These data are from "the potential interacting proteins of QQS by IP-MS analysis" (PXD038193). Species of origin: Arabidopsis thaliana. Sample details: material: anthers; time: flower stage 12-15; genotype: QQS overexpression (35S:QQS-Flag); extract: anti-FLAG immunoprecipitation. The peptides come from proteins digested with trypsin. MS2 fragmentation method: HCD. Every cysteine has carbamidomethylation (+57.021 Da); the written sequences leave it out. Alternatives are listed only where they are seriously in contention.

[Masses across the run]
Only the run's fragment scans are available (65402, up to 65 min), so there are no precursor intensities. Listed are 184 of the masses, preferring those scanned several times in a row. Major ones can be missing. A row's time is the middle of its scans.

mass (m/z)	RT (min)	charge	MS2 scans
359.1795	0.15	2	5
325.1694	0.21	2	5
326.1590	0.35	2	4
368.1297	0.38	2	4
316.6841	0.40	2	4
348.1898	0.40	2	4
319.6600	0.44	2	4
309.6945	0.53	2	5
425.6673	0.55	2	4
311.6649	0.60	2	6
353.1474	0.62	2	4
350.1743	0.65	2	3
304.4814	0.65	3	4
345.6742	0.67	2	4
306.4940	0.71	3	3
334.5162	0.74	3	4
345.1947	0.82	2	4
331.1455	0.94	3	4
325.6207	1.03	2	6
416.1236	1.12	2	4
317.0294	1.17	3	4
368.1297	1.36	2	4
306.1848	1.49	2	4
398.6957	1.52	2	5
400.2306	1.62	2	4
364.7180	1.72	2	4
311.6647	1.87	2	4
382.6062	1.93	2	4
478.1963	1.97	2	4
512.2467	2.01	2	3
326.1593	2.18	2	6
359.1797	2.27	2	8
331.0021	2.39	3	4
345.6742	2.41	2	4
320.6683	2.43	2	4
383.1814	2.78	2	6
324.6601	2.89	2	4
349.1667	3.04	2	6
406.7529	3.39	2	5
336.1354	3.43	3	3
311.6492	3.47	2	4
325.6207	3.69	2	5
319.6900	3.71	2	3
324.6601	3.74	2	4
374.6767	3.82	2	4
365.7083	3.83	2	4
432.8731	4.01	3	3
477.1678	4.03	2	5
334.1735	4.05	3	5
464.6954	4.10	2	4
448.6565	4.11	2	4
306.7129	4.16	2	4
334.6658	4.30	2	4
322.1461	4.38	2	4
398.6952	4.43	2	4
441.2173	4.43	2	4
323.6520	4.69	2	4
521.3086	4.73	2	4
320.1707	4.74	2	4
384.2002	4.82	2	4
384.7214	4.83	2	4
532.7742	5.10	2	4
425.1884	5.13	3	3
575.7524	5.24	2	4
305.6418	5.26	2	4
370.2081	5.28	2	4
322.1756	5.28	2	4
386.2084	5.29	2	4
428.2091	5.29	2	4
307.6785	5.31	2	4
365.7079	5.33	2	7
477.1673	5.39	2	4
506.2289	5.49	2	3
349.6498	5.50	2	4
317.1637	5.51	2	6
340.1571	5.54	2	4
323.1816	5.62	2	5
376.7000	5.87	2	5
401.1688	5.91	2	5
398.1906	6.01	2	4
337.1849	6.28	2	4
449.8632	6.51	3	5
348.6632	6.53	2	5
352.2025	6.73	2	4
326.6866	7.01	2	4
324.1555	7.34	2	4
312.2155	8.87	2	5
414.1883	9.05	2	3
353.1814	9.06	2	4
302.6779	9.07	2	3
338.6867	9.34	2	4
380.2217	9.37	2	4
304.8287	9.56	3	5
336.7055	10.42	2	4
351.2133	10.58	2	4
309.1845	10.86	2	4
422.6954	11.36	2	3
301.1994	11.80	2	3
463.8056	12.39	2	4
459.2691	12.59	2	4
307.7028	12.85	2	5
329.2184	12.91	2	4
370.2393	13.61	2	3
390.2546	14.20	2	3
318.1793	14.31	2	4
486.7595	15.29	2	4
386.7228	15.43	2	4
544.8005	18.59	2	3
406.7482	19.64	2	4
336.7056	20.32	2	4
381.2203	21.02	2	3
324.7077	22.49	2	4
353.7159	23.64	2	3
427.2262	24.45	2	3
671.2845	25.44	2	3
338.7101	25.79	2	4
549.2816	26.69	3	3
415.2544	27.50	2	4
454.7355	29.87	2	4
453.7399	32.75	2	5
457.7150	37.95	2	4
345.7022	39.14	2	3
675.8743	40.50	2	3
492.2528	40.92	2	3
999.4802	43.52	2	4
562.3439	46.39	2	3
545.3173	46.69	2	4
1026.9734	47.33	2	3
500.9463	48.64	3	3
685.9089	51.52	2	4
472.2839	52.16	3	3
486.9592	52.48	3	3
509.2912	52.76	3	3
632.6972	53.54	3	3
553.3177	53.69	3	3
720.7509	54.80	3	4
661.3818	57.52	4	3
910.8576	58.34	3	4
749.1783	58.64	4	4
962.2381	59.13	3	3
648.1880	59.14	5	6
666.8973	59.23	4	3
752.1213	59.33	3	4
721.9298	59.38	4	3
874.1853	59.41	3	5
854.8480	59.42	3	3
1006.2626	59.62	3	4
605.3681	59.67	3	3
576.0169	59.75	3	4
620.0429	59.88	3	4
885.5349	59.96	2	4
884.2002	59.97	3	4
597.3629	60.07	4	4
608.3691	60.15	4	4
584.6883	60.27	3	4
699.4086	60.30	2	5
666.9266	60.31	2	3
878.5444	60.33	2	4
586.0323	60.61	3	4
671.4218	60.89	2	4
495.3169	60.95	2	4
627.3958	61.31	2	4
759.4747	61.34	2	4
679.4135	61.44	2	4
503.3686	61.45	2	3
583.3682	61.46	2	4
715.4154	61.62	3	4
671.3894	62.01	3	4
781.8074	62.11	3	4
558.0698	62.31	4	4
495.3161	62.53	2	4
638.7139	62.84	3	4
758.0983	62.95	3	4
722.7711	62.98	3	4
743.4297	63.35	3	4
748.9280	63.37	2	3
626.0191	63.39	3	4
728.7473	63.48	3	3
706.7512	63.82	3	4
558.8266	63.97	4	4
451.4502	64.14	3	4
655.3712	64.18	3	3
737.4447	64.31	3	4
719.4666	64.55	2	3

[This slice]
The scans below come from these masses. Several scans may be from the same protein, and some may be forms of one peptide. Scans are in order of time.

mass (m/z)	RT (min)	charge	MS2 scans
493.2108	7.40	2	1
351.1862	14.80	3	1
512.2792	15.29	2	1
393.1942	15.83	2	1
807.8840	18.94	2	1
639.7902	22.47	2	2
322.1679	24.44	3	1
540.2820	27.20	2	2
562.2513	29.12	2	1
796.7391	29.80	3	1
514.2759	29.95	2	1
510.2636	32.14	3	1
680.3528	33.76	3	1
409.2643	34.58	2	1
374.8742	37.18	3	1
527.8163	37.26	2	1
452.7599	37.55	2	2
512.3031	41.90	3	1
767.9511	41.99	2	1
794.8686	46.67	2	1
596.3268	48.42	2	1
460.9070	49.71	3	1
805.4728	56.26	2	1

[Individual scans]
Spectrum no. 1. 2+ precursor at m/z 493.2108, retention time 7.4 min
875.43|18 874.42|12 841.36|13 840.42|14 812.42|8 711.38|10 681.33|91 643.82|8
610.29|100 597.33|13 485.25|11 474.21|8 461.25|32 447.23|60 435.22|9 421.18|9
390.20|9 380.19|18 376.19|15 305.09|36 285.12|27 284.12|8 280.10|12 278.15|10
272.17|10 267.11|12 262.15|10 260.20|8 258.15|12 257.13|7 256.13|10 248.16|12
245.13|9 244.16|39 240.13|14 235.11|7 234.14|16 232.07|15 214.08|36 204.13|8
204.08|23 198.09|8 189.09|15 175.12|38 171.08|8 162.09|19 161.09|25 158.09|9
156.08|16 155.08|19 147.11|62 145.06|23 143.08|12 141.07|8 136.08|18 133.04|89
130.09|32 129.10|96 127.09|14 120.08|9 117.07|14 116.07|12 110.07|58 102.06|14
Peak labels:
y_1 +R 175.12
y_2 +S 262.15
y_3 +N 376.19
y_4 +A 447.23
y_5 +Y 610.29
y_6 +A 681.33
y_7 +C 841.36
y_7 2+ 421.18
b_2 +SG 145.06
b_3 +C 305.09
y_1-NH3 158.09
a_2 117.07
imm C(cam) 133.04
imm Y 136.08
Best hit: SGCAYANSR, probability 0.99
Protein: Phytyl ester synthase 1, chloroplastic (PES1, Q9ZVN2)

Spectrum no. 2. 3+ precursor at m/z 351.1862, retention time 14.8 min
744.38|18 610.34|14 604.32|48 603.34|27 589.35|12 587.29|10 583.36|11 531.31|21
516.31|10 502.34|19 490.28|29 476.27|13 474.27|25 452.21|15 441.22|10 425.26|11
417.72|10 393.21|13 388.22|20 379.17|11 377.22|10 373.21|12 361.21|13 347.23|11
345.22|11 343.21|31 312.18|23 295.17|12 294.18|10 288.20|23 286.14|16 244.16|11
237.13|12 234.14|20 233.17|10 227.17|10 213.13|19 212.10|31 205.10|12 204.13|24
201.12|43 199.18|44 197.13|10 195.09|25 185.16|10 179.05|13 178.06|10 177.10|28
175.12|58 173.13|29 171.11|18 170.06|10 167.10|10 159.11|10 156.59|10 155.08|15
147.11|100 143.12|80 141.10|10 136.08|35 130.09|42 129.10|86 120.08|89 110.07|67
Peak labels:
y_1 +R 175.12
y_2 +H 312.18
y_2 2+ 156.59
y_3 +L 425.26
y_3 2+ 213.13
y_6 +GFD 744.38
y_7 2+ +H 441.22
b_2 +IG 171.11
a_2 143.12
imm H 110.07
imm F 120.08
Best hit: IGHGFDLHR, probability 0.98
Protein: 2-C-methyl-D-erythritol 2,4-cyclodiphosphate synthase, chloroplastic (ISPF, Q9CAK8)

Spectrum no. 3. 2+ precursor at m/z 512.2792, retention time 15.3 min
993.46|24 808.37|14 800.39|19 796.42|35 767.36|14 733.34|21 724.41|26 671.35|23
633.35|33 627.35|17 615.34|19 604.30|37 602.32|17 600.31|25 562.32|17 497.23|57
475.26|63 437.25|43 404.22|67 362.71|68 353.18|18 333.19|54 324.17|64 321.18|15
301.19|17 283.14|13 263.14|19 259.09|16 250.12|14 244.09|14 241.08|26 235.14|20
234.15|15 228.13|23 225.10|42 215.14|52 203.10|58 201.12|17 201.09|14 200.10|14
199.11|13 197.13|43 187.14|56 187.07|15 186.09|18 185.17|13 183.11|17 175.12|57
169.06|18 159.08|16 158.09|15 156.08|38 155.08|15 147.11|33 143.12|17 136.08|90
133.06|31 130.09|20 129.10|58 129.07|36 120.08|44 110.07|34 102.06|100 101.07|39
Peak labels:
y_1 +K 147.11
y_2 +S 234.15
y_3 +S 321.18
y_5 +LQ 562.32
y_6 +A 633.35
y_7 +Y 796.42
b_2 +GA 129.07
b_3 +V 228.13
y_1-H2O 129.10
y_1-NH3 130.09
y_6-H2O 615.34
a_2 101.07
imm Y 136.08
Best hit: GAVYALQSSK, probability 0.99
Protein: Galacturonokinase (GALAK, Q8VYG2)
Apparently also in the isolation window: SHVIYAEEEAAGTR/3 at m/z 511.58, with y_1 175.12, b_2 225.10, b_3 324.17, y_3 333.19, y_4 404.22, b_4 437.25, y_5 475.26, b_5 600.31, y_6 604.30, b_6 671.35, y_7 733.34, b_7 800.39

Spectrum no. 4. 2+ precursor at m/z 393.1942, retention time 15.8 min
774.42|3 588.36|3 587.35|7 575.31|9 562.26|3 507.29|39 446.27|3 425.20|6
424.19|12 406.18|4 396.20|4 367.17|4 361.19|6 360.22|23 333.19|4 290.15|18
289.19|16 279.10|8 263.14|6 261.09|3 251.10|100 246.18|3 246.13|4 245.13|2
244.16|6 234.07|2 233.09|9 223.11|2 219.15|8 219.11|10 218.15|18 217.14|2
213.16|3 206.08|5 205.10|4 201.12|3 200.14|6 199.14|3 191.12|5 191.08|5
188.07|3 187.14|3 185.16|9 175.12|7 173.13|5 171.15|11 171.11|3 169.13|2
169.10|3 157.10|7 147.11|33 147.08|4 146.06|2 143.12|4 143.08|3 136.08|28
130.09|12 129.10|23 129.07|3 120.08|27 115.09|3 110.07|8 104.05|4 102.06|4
Peak labels:
y_1 +K 147.11
y_2 +A 218.15
y_3 +A 289.19
y_4 +A 360.22
y_5 +F 507.29
b_2 +DY 279.10
y_1-H2O 129.10
y_1-NH3 130.09
y_2-H2O 200.14
y_2-NH3 201.12
b_2-H2O 261.09
a_2 251.10
internal AA-CO 115.09
internal AA 143.08
internal FA-CO 191.12
internal FA 219.11
internal FAA 290.15
internal FAAA 361.19
imm F 120.08
imm Y 136.08
Best hit: DYFAAAK, probability 0.98
Protein: Phytyl ester synthase 1, chloroplastic (PES1, Q9ZVN2)

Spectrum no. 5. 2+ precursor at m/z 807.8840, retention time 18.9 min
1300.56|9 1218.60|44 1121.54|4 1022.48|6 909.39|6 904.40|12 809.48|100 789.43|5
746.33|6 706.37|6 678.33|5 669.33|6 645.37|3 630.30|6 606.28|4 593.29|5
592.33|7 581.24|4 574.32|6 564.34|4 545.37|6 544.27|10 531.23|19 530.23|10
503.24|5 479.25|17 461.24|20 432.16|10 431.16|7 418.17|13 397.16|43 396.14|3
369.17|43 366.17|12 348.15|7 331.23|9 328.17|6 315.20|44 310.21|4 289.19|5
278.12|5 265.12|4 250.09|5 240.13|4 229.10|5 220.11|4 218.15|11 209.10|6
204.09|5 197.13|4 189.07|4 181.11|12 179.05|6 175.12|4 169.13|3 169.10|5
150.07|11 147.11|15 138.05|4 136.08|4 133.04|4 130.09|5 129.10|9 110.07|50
Peak labels:
y_1 +K 147.11
y_2 +A 218.15
y_3 +P 315.20
y_5 +ND 544.27
y_7 +SD 746.33
y_8 +Y 909.39
y_9 +L 1022.48
y_10 +V 1121.54
y_11 +P 1218.60
y_12 2+ +H 678.33
b_2 +GM 189.07
b_4 +AH 397.16
b_6 +PV 593.29
b_7 +L 706.37
b_12 1300.56
y_1-H2O 129.10
y_1-NH3 130.09
y_12-H2O 2+ 669.33
a_4 369.17
internal PVL 310.21
imm H 110.07
imm Y 136.08
Best hit: GMAHPVLYSDNDPAK, probability 0.99
Protein: Phytyl ester synthase 1, chloroplastic (PES1, Q9ZVN2)

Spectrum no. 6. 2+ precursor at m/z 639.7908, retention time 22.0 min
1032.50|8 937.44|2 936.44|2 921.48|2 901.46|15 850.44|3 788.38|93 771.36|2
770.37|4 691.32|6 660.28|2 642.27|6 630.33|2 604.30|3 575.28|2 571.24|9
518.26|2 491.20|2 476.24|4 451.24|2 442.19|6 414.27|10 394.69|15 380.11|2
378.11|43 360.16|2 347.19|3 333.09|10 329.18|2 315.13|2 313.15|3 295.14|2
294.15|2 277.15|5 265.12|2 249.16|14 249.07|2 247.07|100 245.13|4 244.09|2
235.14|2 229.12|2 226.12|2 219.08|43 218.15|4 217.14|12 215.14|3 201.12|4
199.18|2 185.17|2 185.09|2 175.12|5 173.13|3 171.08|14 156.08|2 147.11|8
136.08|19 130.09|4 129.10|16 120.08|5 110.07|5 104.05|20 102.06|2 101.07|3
Peak labels:
y_1 +K 147.11
y_2 +A 218.15
y_3 +E 347.19
y_4 +E 476.24
y_5 +Q 604.30
y_6 +S 691.32
y_7 +P 788.38
y_7 2+ 394.69
y_8 +L 901.46
y_8 2+ 451.24
y_9 +M 1032.50
b_2 +DM 247.07
b_3 +M 378.11
b_4 +L 491.20
y_1-H2O 129.10
y_1-NH3 130.09
y_2-NH3 201.12
y_3-H2O 329.18
y_7-H2O 770.37
a_2 219.08
internal PS 185.09
internal ML-CO 217.14
internal ML 245.13
internal PSQ-H2O 295.14
internal PSQ 313.15
internal PSQE 442.19
internal PSQEE 571.24
internal PSQEEA 642.27
imm Q 101.07
imm E 102.06
imm M 104.05
Best hit: DMMLPSQEEAK, probability 0.99
Protein: Phytyl ester synthase 1, chloroplastic (PES1, Q9ZVN2)

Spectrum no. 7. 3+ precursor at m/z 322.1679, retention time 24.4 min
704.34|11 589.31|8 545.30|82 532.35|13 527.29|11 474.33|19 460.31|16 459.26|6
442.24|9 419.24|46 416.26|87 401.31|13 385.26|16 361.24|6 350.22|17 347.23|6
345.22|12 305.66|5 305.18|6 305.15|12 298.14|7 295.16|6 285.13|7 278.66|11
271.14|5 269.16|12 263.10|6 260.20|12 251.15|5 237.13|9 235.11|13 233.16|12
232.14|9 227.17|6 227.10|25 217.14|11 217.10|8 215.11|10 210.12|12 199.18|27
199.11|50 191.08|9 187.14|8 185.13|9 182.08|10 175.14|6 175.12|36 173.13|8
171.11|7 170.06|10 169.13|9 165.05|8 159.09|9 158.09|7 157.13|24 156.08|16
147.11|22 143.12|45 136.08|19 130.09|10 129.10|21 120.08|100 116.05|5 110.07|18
Peak labels:
y_1 +K 147.11
y_3 +TG 305.18
y_4 +H 442.24
y_5 +F 589.31
y_5 2+ 295.16
y_6 +D 704.34
y_1-H2O 129.10
y_1-NH3 130.09
a_2 233.16
imm H 110.07
imm F 120.08
Best hit: LFDFHTGK, probability 0.99
Protein: Serine-threonine kinase receptor-associated protein (At3g15610, A0A384KUR2)

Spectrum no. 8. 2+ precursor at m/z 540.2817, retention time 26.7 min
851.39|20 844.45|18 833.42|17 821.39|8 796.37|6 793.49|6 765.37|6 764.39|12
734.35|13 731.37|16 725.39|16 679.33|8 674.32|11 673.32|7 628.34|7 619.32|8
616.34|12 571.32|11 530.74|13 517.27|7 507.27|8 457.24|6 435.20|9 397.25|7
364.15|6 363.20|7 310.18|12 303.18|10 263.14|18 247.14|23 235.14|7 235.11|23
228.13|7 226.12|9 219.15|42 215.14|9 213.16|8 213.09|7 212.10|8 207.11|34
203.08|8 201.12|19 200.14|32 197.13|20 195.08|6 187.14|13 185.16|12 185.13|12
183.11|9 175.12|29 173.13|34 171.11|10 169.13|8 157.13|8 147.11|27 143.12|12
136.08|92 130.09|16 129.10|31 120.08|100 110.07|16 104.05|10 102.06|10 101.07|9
Peak labels:
y_1 +K 147.11
y_3 +CQ 435.20
y_5 +AL 619.32
y_6 +D 734.35
y_7 +V 833.42
b_2 +VF 247.14
y_1-H2O 129.10
y_1-NH3 130.09
a_2 219.15
imm Q 101.07
imm F 120.08
Best hit: VFVDALCQK, probability 0.99
Protein: Lysine-specific demethylase JMJ21 (JMJ21, Q9M9E8)

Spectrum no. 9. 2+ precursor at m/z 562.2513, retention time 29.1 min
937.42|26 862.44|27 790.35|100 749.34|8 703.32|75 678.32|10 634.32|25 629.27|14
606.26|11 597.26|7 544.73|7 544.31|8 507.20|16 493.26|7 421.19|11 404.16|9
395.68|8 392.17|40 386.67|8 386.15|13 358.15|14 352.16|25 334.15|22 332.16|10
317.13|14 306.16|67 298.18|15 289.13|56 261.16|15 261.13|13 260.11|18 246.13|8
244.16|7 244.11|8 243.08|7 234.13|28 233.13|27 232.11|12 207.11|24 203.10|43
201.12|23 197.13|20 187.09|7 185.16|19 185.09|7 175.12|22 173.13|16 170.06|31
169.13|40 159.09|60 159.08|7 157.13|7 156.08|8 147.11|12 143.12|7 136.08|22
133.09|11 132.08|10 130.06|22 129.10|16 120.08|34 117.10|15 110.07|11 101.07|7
Peak labels:
y_1 +R 175.12
y_3 +CG 392.17
y_4 +D 507.20
y_5 +V 606.26
y_6 +P 703.32
y_6 2+ 352.16
y_7 +S 790.35
y_7 2+ 395.68
y_8 +F 937.42
b_2 +WF 334.15
b_3 +S 421.19
y_7-H2O 2+ 386.67
a_2 306.16
internal PV-CO 169.13
internal SP 185.09
internal PV 197.13
imm F 120.08
imm W 159.09
Best hit: WFSPVDCGR, probability 0.99
Protein: Phytyl ester synthase 1, chloroplastic (PES1, Q9ZVN2)

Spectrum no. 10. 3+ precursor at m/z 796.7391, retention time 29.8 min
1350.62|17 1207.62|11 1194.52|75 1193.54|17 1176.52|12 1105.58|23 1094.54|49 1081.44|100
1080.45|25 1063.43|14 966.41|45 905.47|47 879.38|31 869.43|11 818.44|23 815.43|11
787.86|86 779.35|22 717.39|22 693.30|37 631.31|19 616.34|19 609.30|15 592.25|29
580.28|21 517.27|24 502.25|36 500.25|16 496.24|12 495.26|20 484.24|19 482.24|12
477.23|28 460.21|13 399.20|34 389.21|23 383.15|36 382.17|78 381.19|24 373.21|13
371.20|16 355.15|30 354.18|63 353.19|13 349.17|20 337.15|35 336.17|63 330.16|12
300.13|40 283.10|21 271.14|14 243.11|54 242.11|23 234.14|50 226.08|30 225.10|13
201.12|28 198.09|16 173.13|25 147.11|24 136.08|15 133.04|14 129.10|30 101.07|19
Peak labels:
y_1 +K 147.11
y_3 +NQ 389.21
y_4 +Q 517.27
y_5 +V 616.34
y_6 +T 717.39
y_7 +T 818.44
y_8 +S 905.47
y_10 +SL 1105.58
b_4 373.21
b_5 +E 502.25
y_1-H2O 129.10
y_4-NH3 500.25
b_3-H2O 242.11
b_5-H2O 484.24
imm Q 101.07
Best hit: ATSLEPVNNNGSVSLSTTVQNQK, probability 0.90
Protein: Phytyl ester synthase 1, chloroplastic (PES1, Q9ZVN2)

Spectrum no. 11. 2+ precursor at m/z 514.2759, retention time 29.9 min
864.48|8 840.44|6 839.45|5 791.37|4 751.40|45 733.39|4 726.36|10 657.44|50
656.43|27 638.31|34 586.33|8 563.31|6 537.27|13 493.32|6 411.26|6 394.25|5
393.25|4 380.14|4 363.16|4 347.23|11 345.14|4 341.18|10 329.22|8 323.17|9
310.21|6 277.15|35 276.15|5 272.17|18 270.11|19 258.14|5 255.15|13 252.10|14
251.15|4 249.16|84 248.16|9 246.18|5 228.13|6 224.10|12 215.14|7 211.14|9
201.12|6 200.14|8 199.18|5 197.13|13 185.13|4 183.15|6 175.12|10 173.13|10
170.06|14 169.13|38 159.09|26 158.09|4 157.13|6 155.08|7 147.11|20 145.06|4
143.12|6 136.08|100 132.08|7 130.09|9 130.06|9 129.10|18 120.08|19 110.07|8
Peak labels:
y_1 +K 147.11
y_2 +E 276.15
y_5 +GGF 537.27
y_6 +T 638.31
y_7 +I 751.40
y_8 +L 864.48
b_2 +YL 277.15
y_1-H2O 129.10
y_1-NH3 130.09
y_2-H2O 258.14
y_7-H2O 733.39
a_2 249.16
internal IT-H2O 197.13
internal IT 215.14
internal TGGF 363.16
imm F 120.08
imm Y 136.08
Best hit: YLITGGFEK, probability 0.99
Protein: Serine-threonine kinase receptor-associated protein (At3g15610, A0A384KUR2)

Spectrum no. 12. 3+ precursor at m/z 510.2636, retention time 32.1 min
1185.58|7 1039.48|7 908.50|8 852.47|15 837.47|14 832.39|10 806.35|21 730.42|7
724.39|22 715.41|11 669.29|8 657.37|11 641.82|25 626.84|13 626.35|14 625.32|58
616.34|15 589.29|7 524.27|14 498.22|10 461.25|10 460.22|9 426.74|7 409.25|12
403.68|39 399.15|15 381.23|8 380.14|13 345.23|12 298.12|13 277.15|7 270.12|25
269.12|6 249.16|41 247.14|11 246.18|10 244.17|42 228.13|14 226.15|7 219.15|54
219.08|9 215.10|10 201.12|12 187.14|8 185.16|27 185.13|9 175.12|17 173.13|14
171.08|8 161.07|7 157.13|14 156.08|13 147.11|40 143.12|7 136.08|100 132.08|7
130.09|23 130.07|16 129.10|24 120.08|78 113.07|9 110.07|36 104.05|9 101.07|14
Peak labels: no ion series assigned
Best hit: unidentified

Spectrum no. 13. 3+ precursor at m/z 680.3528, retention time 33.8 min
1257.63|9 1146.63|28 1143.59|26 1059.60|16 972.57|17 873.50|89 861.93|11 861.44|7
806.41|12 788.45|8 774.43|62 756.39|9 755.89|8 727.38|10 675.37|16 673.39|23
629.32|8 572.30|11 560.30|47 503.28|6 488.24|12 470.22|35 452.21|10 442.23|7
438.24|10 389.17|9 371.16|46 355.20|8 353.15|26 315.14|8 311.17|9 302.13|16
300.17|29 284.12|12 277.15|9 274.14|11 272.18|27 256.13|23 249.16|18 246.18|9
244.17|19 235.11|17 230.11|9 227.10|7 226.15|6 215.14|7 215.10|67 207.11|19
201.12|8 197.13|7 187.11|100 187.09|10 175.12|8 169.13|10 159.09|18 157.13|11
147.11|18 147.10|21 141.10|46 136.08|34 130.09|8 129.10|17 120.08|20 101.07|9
Peak labels:
y_1 +K 147.11
y_2 +P 244.17
y_6 675.37
y_7 +I 788.45
y_10 +PEE 1143.59
y_10 2+ 572.30
y_11 +N 1257.63
y_11 2+ 629.32
y_13 2+ +PV 727.38
y_14 2+ +G 755.89
y_15 2+ +T 806.41
b_2 +IW 300.17
y_1-H2O 129.10
y_1-NH3 130.09
y_2-H2O 226.15
y_16-H2O 2+ 861.44
y_16-NH3 2+ 861.93
a_2 272.18
imm Q 101.07
imm W 159.09
y_14 2+ iso1 756.39
Best hit: IWQTGPVNPEEISESKPK, probability 0.99
Protein: Serine-threonine kinase receptor-associated protein (At3g15610, A0A384KUR2)

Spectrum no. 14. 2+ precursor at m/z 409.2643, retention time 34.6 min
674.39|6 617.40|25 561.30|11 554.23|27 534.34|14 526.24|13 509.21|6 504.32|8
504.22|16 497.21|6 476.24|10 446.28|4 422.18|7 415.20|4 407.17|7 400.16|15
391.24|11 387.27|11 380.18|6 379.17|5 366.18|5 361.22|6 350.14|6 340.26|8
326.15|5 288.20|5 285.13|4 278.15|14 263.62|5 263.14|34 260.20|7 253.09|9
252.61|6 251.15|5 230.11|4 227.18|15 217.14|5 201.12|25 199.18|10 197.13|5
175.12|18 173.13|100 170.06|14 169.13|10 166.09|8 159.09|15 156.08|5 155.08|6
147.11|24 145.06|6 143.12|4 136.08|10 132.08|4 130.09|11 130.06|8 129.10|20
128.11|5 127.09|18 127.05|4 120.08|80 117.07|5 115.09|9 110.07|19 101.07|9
Peak labels:
y_1 +K 147.11
y_2 +M 278.15
y_3 +L 391.24
y_4 +L 504.32
y_5 +I 617.40
b_2 +TV 201.12
y_1-H2O 129.10
y_1-NH3 130.09
a_2 173.13
internal ILL 340.26
Best hit: TVILLMK, probability 0.45; else TVLLLMK, probability 0.45; else LLSLMLK, probability 0.05
Protein: 2-C-methyl-D-erythritol 2,4-cyclodiphosphate synthase, chloroplastic (ISPF, Q9CAK8) (or a close relative)

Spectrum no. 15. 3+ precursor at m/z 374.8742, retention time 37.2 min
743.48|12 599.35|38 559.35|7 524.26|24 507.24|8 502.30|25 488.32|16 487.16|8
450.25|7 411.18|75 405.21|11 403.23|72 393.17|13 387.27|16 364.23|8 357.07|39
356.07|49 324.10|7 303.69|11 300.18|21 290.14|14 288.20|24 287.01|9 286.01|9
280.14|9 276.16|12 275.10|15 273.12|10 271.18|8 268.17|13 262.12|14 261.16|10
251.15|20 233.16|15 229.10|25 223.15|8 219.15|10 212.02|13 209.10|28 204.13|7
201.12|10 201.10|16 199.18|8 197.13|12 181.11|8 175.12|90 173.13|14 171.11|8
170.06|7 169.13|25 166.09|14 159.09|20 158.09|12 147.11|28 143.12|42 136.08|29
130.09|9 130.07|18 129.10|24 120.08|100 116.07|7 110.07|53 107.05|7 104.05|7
Peak labels:
y_1 +R 175.12
y_2 +D 290.14
y_3 +L 403.23
y_4 +V 502.30
y_5 +P 599.35
y_5 2+ 300.18
b_3 +CLH 411.18
b_4 +I 524.26
y_1-NH3 158.09
y_2-NH3 273.12
b_3-H2O 393.17
internal LHI 364.23
imm H 110.07
Best hit: CLHIPVLDR, probability 0.99
Protein: Phytyl ester synthase 1, chloroplastic (PES1, Q9ZVN2)

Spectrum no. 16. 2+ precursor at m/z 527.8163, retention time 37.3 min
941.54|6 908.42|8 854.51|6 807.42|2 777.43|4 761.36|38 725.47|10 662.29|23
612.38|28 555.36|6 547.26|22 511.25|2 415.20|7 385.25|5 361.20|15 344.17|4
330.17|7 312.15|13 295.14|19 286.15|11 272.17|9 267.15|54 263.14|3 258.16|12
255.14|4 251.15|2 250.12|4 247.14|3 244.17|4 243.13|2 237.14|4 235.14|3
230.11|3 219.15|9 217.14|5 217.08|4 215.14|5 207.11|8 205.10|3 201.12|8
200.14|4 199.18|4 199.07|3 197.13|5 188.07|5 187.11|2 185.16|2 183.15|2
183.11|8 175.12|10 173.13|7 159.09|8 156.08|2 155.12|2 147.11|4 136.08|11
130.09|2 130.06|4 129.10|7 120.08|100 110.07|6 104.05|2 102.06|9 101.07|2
Peak labels:
y_1 +R 175.12
y_2 +P 272.17
y_3 +I 385.25
y_5 +GI 555.36
y_6 +G 612.38
y_7 +L 725.47
y_8 +E 854.51
y_9 +S 941.54
b_2 +LS 201.12
b_3 +E 330.17
y_2-NH3 255.14
b_2-H2O 183.11
b_3-H2O 312.15
a_2 173.13
imm E 102.06
Best hit: LSELGGIIPR, probability 0.99
Protein: Phytyl ester synthase 1, chloroplastic (PES1, Q9ZVN2)

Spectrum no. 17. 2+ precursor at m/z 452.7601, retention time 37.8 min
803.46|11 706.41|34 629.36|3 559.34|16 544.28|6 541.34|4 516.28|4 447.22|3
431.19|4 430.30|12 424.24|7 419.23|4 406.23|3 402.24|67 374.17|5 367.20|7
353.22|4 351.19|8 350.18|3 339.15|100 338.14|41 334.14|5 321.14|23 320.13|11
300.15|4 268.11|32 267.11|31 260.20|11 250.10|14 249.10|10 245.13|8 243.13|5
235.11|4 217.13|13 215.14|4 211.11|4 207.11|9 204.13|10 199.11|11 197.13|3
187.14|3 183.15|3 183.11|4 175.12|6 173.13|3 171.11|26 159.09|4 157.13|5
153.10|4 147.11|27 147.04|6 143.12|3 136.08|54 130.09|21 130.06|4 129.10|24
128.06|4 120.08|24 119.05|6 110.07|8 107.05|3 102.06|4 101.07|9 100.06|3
Peak labels:
y_1 +K 147.11
y_2 +L 260.20
y_4 +GL 430.30
y_5 +E 559.34
y_6 +F 706.41
y_7 +P 803.46
y_7 2+ 402.24
b_2 +TP 199.11
y_1-H2O 129.10
y_1-NH3 130.09
y_5-H2O 541.34
a_2 171.11
internal EGL 300.15
internal FEG 334.14
internal PFE 374.17
internal PFEG 431.19
internal FEGL 447.22
internal PFEGL 544.28
imm E 102.06
imm F 120.08
Best hit: TPFEGLLK, probability 0.99
Protein: Phytyl ester synthase 1, chloroplastic (PES1, Q9ZVN2)

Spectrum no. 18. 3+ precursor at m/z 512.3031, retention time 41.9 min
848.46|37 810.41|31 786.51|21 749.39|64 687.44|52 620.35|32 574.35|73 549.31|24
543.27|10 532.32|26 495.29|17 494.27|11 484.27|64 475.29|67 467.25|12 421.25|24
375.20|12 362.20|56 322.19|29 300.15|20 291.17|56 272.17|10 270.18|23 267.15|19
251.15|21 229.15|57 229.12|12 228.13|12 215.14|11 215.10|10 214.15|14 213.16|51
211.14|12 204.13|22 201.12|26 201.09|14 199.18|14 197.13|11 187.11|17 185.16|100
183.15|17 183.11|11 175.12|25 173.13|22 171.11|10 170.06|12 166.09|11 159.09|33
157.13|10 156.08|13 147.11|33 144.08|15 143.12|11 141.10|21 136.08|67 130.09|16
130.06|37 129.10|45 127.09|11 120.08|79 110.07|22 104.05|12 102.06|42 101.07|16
Peak labels:
y_1 +K 147.11
y_2 +G 204.13
y_3 +S 291.17
y_4 +A 362.20
y_5 +L 475.29
y_6 +V 574.35
y_7 +L 687.44
y_8 +V 786.51
b_2 +IH 251.15
b_3 +A 322.19
b_4 +V 421.25
b_5 +Q 549.31
b_6 +A 620.35
b_7 +E 749.39
b_7 2+ 375.20
b_8 +V 848.46
y_1-H2O 129.10
y_1-NH3 130.09
y_2-NH3 187.11
internal AEV 300.15
imm Q 101.07
imm E 102.06
imm H 110.07
Best hit: IHAVQAEVLVLASGK, probability 0.99
Protein: Phytyl ester synthase 1, chloroplastic (PES1, Q9ZVN2)

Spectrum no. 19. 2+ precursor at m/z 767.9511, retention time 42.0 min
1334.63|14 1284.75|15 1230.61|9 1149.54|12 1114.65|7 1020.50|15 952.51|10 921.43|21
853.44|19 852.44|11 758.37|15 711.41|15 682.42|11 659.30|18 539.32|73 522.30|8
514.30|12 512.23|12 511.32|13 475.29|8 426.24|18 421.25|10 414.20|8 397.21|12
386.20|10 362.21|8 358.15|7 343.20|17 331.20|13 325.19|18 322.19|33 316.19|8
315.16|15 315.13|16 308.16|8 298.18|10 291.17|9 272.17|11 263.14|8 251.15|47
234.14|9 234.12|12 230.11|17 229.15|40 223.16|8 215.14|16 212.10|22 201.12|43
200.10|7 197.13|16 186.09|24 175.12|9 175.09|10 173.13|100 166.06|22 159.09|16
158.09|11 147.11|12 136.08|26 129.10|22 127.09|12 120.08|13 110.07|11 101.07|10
Same neutral mass as scan 18, at another charge and at about the same time. The peaks in common include scan 18's b_2, b_3, b_4, y_1, y_3, y_4 and y_5.
Peak labels:
y_1 +K 147.11
y_3 +SG 291.17
y_4 +A 362.21
y_5 +L 475.29
y_11 1114.65
y_13 +AV 1284.75
y_14 2+ +H 711.41
b_2 +IH 251.15
b_3 +A 322.19
b_4 +V 421.25
y_1-H2O 129.10
b_10-NH3 2+ 522.30
a_2 223.16
imm Q 101.07
imm H 110.07
Best hit: IHAVQAEVLVLASGK, probability 0.99
Protein: Phytyl ester synthase 1, chloroplastic (PES1, Q9ZVN2)

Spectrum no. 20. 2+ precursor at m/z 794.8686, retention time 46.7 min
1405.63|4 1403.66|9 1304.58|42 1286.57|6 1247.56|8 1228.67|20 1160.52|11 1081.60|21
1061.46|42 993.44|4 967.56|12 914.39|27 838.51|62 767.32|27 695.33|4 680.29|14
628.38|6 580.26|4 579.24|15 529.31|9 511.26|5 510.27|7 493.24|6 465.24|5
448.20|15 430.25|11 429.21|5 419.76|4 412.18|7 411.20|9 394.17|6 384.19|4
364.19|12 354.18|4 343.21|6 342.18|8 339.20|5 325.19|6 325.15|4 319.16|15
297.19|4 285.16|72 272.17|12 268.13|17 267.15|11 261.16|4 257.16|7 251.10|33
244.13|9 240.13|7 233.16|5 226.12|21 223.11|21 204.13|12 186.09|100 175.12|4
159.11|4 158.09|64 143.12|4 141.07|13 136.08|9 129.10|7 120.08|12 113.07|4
Peak labels:
y_2 +GK 204.13
y_3 +D 319.16
y_4 +E 448.20
y_5 +M 579.24
y_6 +T 680.29
y_7 +S 767.32
y_8 +F 914.39
y_9 +F 1061.46
y_10 +V 1160.52
y_11 +S 1247.56
y_12 +G 1304.58
y_13 +V 1403.66
b_2 +NA 186.09
b_3 +V 285.16
b_4 +G 342.18
b_5 +S 429.21
y_1-H2O 129.10
y_12-H2O 1286.57
b_3-H2O 267.15
b_3-NH3 268.13
b_4-NH3 325.15
b_5-H2O 411.20
b_5-NH3 412.18
b_6-H2O 510.27
a_2 158.09
a_3 257.16
internal VGS-H2O 226.12
internal VGS 244.13
imm F 120.08
Best hit: NAVGSVFFSTMEDGK, probability 0.99
Protein: Phytyl ester synthase 1, chloroplastic (PES1, Q9ZVN2)

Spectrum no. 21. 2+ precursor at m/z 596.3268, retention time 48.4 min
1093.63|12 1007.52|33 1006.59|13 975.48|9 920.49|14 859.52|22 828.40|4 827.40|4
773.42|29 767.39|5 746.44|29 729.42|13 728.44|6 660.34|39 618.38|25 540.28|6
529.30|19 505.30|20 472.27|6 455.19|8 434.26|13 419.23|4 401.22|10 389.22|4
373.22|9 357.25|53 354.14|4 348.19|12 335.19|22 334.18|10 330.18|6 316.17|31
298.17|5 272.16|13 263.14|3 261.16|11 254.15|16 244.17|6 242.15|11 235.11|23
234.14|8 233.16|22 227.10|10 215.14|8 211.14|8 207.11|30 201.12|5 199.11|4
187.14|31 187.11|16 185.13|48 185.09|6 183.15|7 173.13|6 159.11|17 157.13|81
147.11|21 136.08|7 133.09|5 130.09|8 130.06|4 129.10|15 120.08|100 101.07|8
Peak labels:
y_1 +K 147.11
y_3 +PI 357.25
y_4 +D 472.27
y_5 +G 529.30
y_6 +M 660.34
y_7 +I 773.42
y_8 +F 920.49
y_9 +S 1007.52
b_2 +AL 185.13
b_3 +S 272.16
b_4 +F 419.23
y_1-H2O 129.10
y_1-NH3 130.09
b_3-H2O 254.15
b_4-H2O 401.22
a_2 157.13
a_3 244.17
internal LS-CO 173.13
internal PI-CO 183.15
internal LS 201.12
internal SF-CO 207.11
internal PI 211.14
internal FI-CO 233.16
internal SF 235.11
internal FI 261.16
internal LSF-H2O 330.18
internal LSF 348.19
imm F 120.08
Best hit: ALSFIMGDPIK, probability 0.99
Protein: Phytyl ester synthase 1, chloroplastic (PES1, Q9ZVN2)

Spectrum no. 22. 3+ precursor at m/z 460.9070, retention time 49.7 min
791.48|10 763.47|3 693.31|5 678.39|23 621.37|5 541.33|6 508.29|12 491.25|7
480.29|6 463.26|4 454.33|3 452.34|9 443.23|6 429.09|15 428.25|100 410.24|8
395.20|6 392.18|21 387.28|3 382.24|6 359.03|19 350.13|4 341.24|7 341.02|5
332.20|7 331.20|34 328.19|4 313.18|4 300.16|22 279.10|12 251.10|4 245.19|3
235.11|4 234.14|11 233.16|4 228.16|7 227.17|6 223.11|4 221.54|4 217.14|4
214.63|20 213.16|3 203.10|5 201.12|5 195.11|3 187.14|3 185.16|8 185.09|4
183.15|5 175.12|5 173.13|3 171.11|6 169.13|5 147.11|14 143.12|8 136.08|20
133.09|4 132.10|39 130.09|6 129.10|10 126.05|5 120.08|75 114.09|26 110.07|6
Peak labels:
y_1 +K 147.11
y_2 +S 234.14
y_3 +P 331.20
y_4 +P 428.25
y_4 2+ 214.63
y_5 +L 541.33
b_2 +YD 279.10
b_3 +L 392.18
b_4 +V 491.25
b_6 +SD 693.31
y_1-H2O 129.10
y_1-NH3 130.09
y_3-H2O 313.18
y_4-H2O 410.24
a_2 251.10
internal PS 185.09
internal LV-CO 185.16
internal PP 195.11
internal LV 213.16
internal DLV 328.19
internal SDF 350.13
imm F 120.08
imm Y 136.08
Best hit: YDLVSDFLPPSK, probability 0.99
Protein: Phytyl ester synthase 1, chloroplastic (PES1, Q9ZVN2)

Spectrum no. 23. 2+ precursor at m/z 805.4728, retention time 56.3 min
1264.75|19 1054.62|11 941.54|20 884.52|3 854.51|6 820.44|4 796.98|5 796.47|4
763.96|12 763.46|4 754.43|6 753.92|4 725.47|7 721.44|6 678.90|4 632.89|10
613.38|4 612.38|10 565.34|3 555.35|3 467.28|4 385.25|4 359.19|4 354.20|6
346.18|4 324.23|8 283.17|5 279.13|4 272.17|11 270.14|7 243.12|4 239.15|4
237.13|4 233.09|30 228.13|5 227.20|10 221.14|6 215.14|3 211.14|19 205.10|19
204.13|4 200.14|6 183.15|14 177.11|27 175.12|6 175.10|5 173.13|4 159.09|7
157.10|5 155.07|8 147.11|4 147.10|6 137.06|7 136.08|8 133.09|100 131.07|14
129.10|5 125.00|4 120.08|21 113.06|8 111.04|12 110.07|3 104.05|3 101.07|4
Compared with scan 16, the neutral mass is about 555.31 Da heavier. Shared peaks include scan 16's y_1, y_2, y_3, y_5, y_6, y_7, y_8 and y_9.
Peak labels:
y_1 +R 175.12
y_2 +P 272.17
y_3 +I 385.25
y_5 +GI 555.35
y_6 +G 612.38
y_7 +L 725.47
y_8 +E 854.51
y_9 +S 941.54
y_10 +L 1054.62
y_12 +PL 1264.75
y_12 2+ 632.89
b_2 +TM 233.09
b_3 +L 346.18
a_2 205.10
precursor-H2O 2+ 796.47
internal LGG 228.13
internal LPL 324.23
imm M 104.05
Best hit: TMLPLLSELGGIIPR, probability 0.99
Protein: Phytyl ester synthase 1, chloroplastic (PES1, Q9ZVN2)

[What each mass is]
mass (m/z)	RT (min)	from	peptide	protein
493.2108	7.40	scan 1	SGCAYANSR	PES1
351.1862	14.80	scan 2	IGHGFDLHR	ISPF
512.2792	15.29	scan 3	GAVYALQSSK	GALAK
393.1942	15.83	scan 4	DYFAAAK	PES1
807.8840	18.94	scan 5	GMAHPVLYSDNDPAK	PES1
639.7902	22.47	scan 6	DMMLPSQEEAK	PES1
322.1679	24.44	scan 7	LFDFHTGK	Serine-threonine kinase receptor-associated protein (A0A384KUR2)
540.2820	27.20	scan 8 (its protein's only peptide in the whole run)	VFVDALCQK	JMJ21 (rests on one peptide)
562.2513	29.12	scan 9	WFSPVDCGR	PES1
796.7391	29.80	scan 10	ATSLEPVNNNGSVSLSTTVQNQK	PES1
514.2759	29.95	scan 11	YLITGGFEK	Serine-threonine kinase receptor-associated protein (A0A384KUR2)
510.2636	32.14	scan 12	no label	-
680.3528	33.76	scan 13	IWQTGPVNPEEISESKPK	Serine-threonine kinase receptor-associated protein (A0A384KUR2)
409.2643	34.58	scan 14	TVILLMK (I or L uncertain)	ISPF (or a close relative)
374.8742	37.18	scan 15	CLHIPVLDR	PES1
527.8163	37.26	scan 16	LSELGGIIPR	PES1
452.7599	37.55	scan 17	TPFEGLLK	PES1
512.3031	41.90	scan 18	IHAVQAEVLVLASGK	PES1
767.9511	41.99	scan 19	IHAVQAEVLVLASGK	PES1
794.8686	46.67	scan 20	NAVGSVFFSTMEDGK	PES1
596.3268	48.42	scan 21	ALSFIMGDPIK	PES1
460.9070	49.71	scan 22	YDLVSDFLPPSK	PES1
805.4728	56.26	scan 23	TMLPLLSELGGIIPR	PES1

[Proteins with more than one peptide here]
- Scans 1, 4, 5, 6, 9, 10, 15, 16, 17, 18, 19, 20, 21, 22 and 23: 14 peptides of Phytyl ester synthase 1, chloroplastic (PES1, Q9ZVN2). These scans cover residues 37-59, 94-100, 112-120, 156-172, 251-261, 287-301, 313-347, 392-403, 419-433 and 477-491 of its 704 residues.
- Scans 2 and 14: 2 peptides of 2-C-methyl-D-erythritol 2,4-cyclodiphosphate synthase, chloroplastic (ISPF, Q9CAK8). These scans cover residues 77-85 and 224-230 of its 231 residues. 1 of the peptides could also come from a close relative.
- Scans 7, 11 and 13: 3 peptides of Serine-threonine kinase receptor-associated protein (At3g15610, A0A384KUR2). These scans cover residues 116-124, 254-261 and 296-313 of its 341 residues.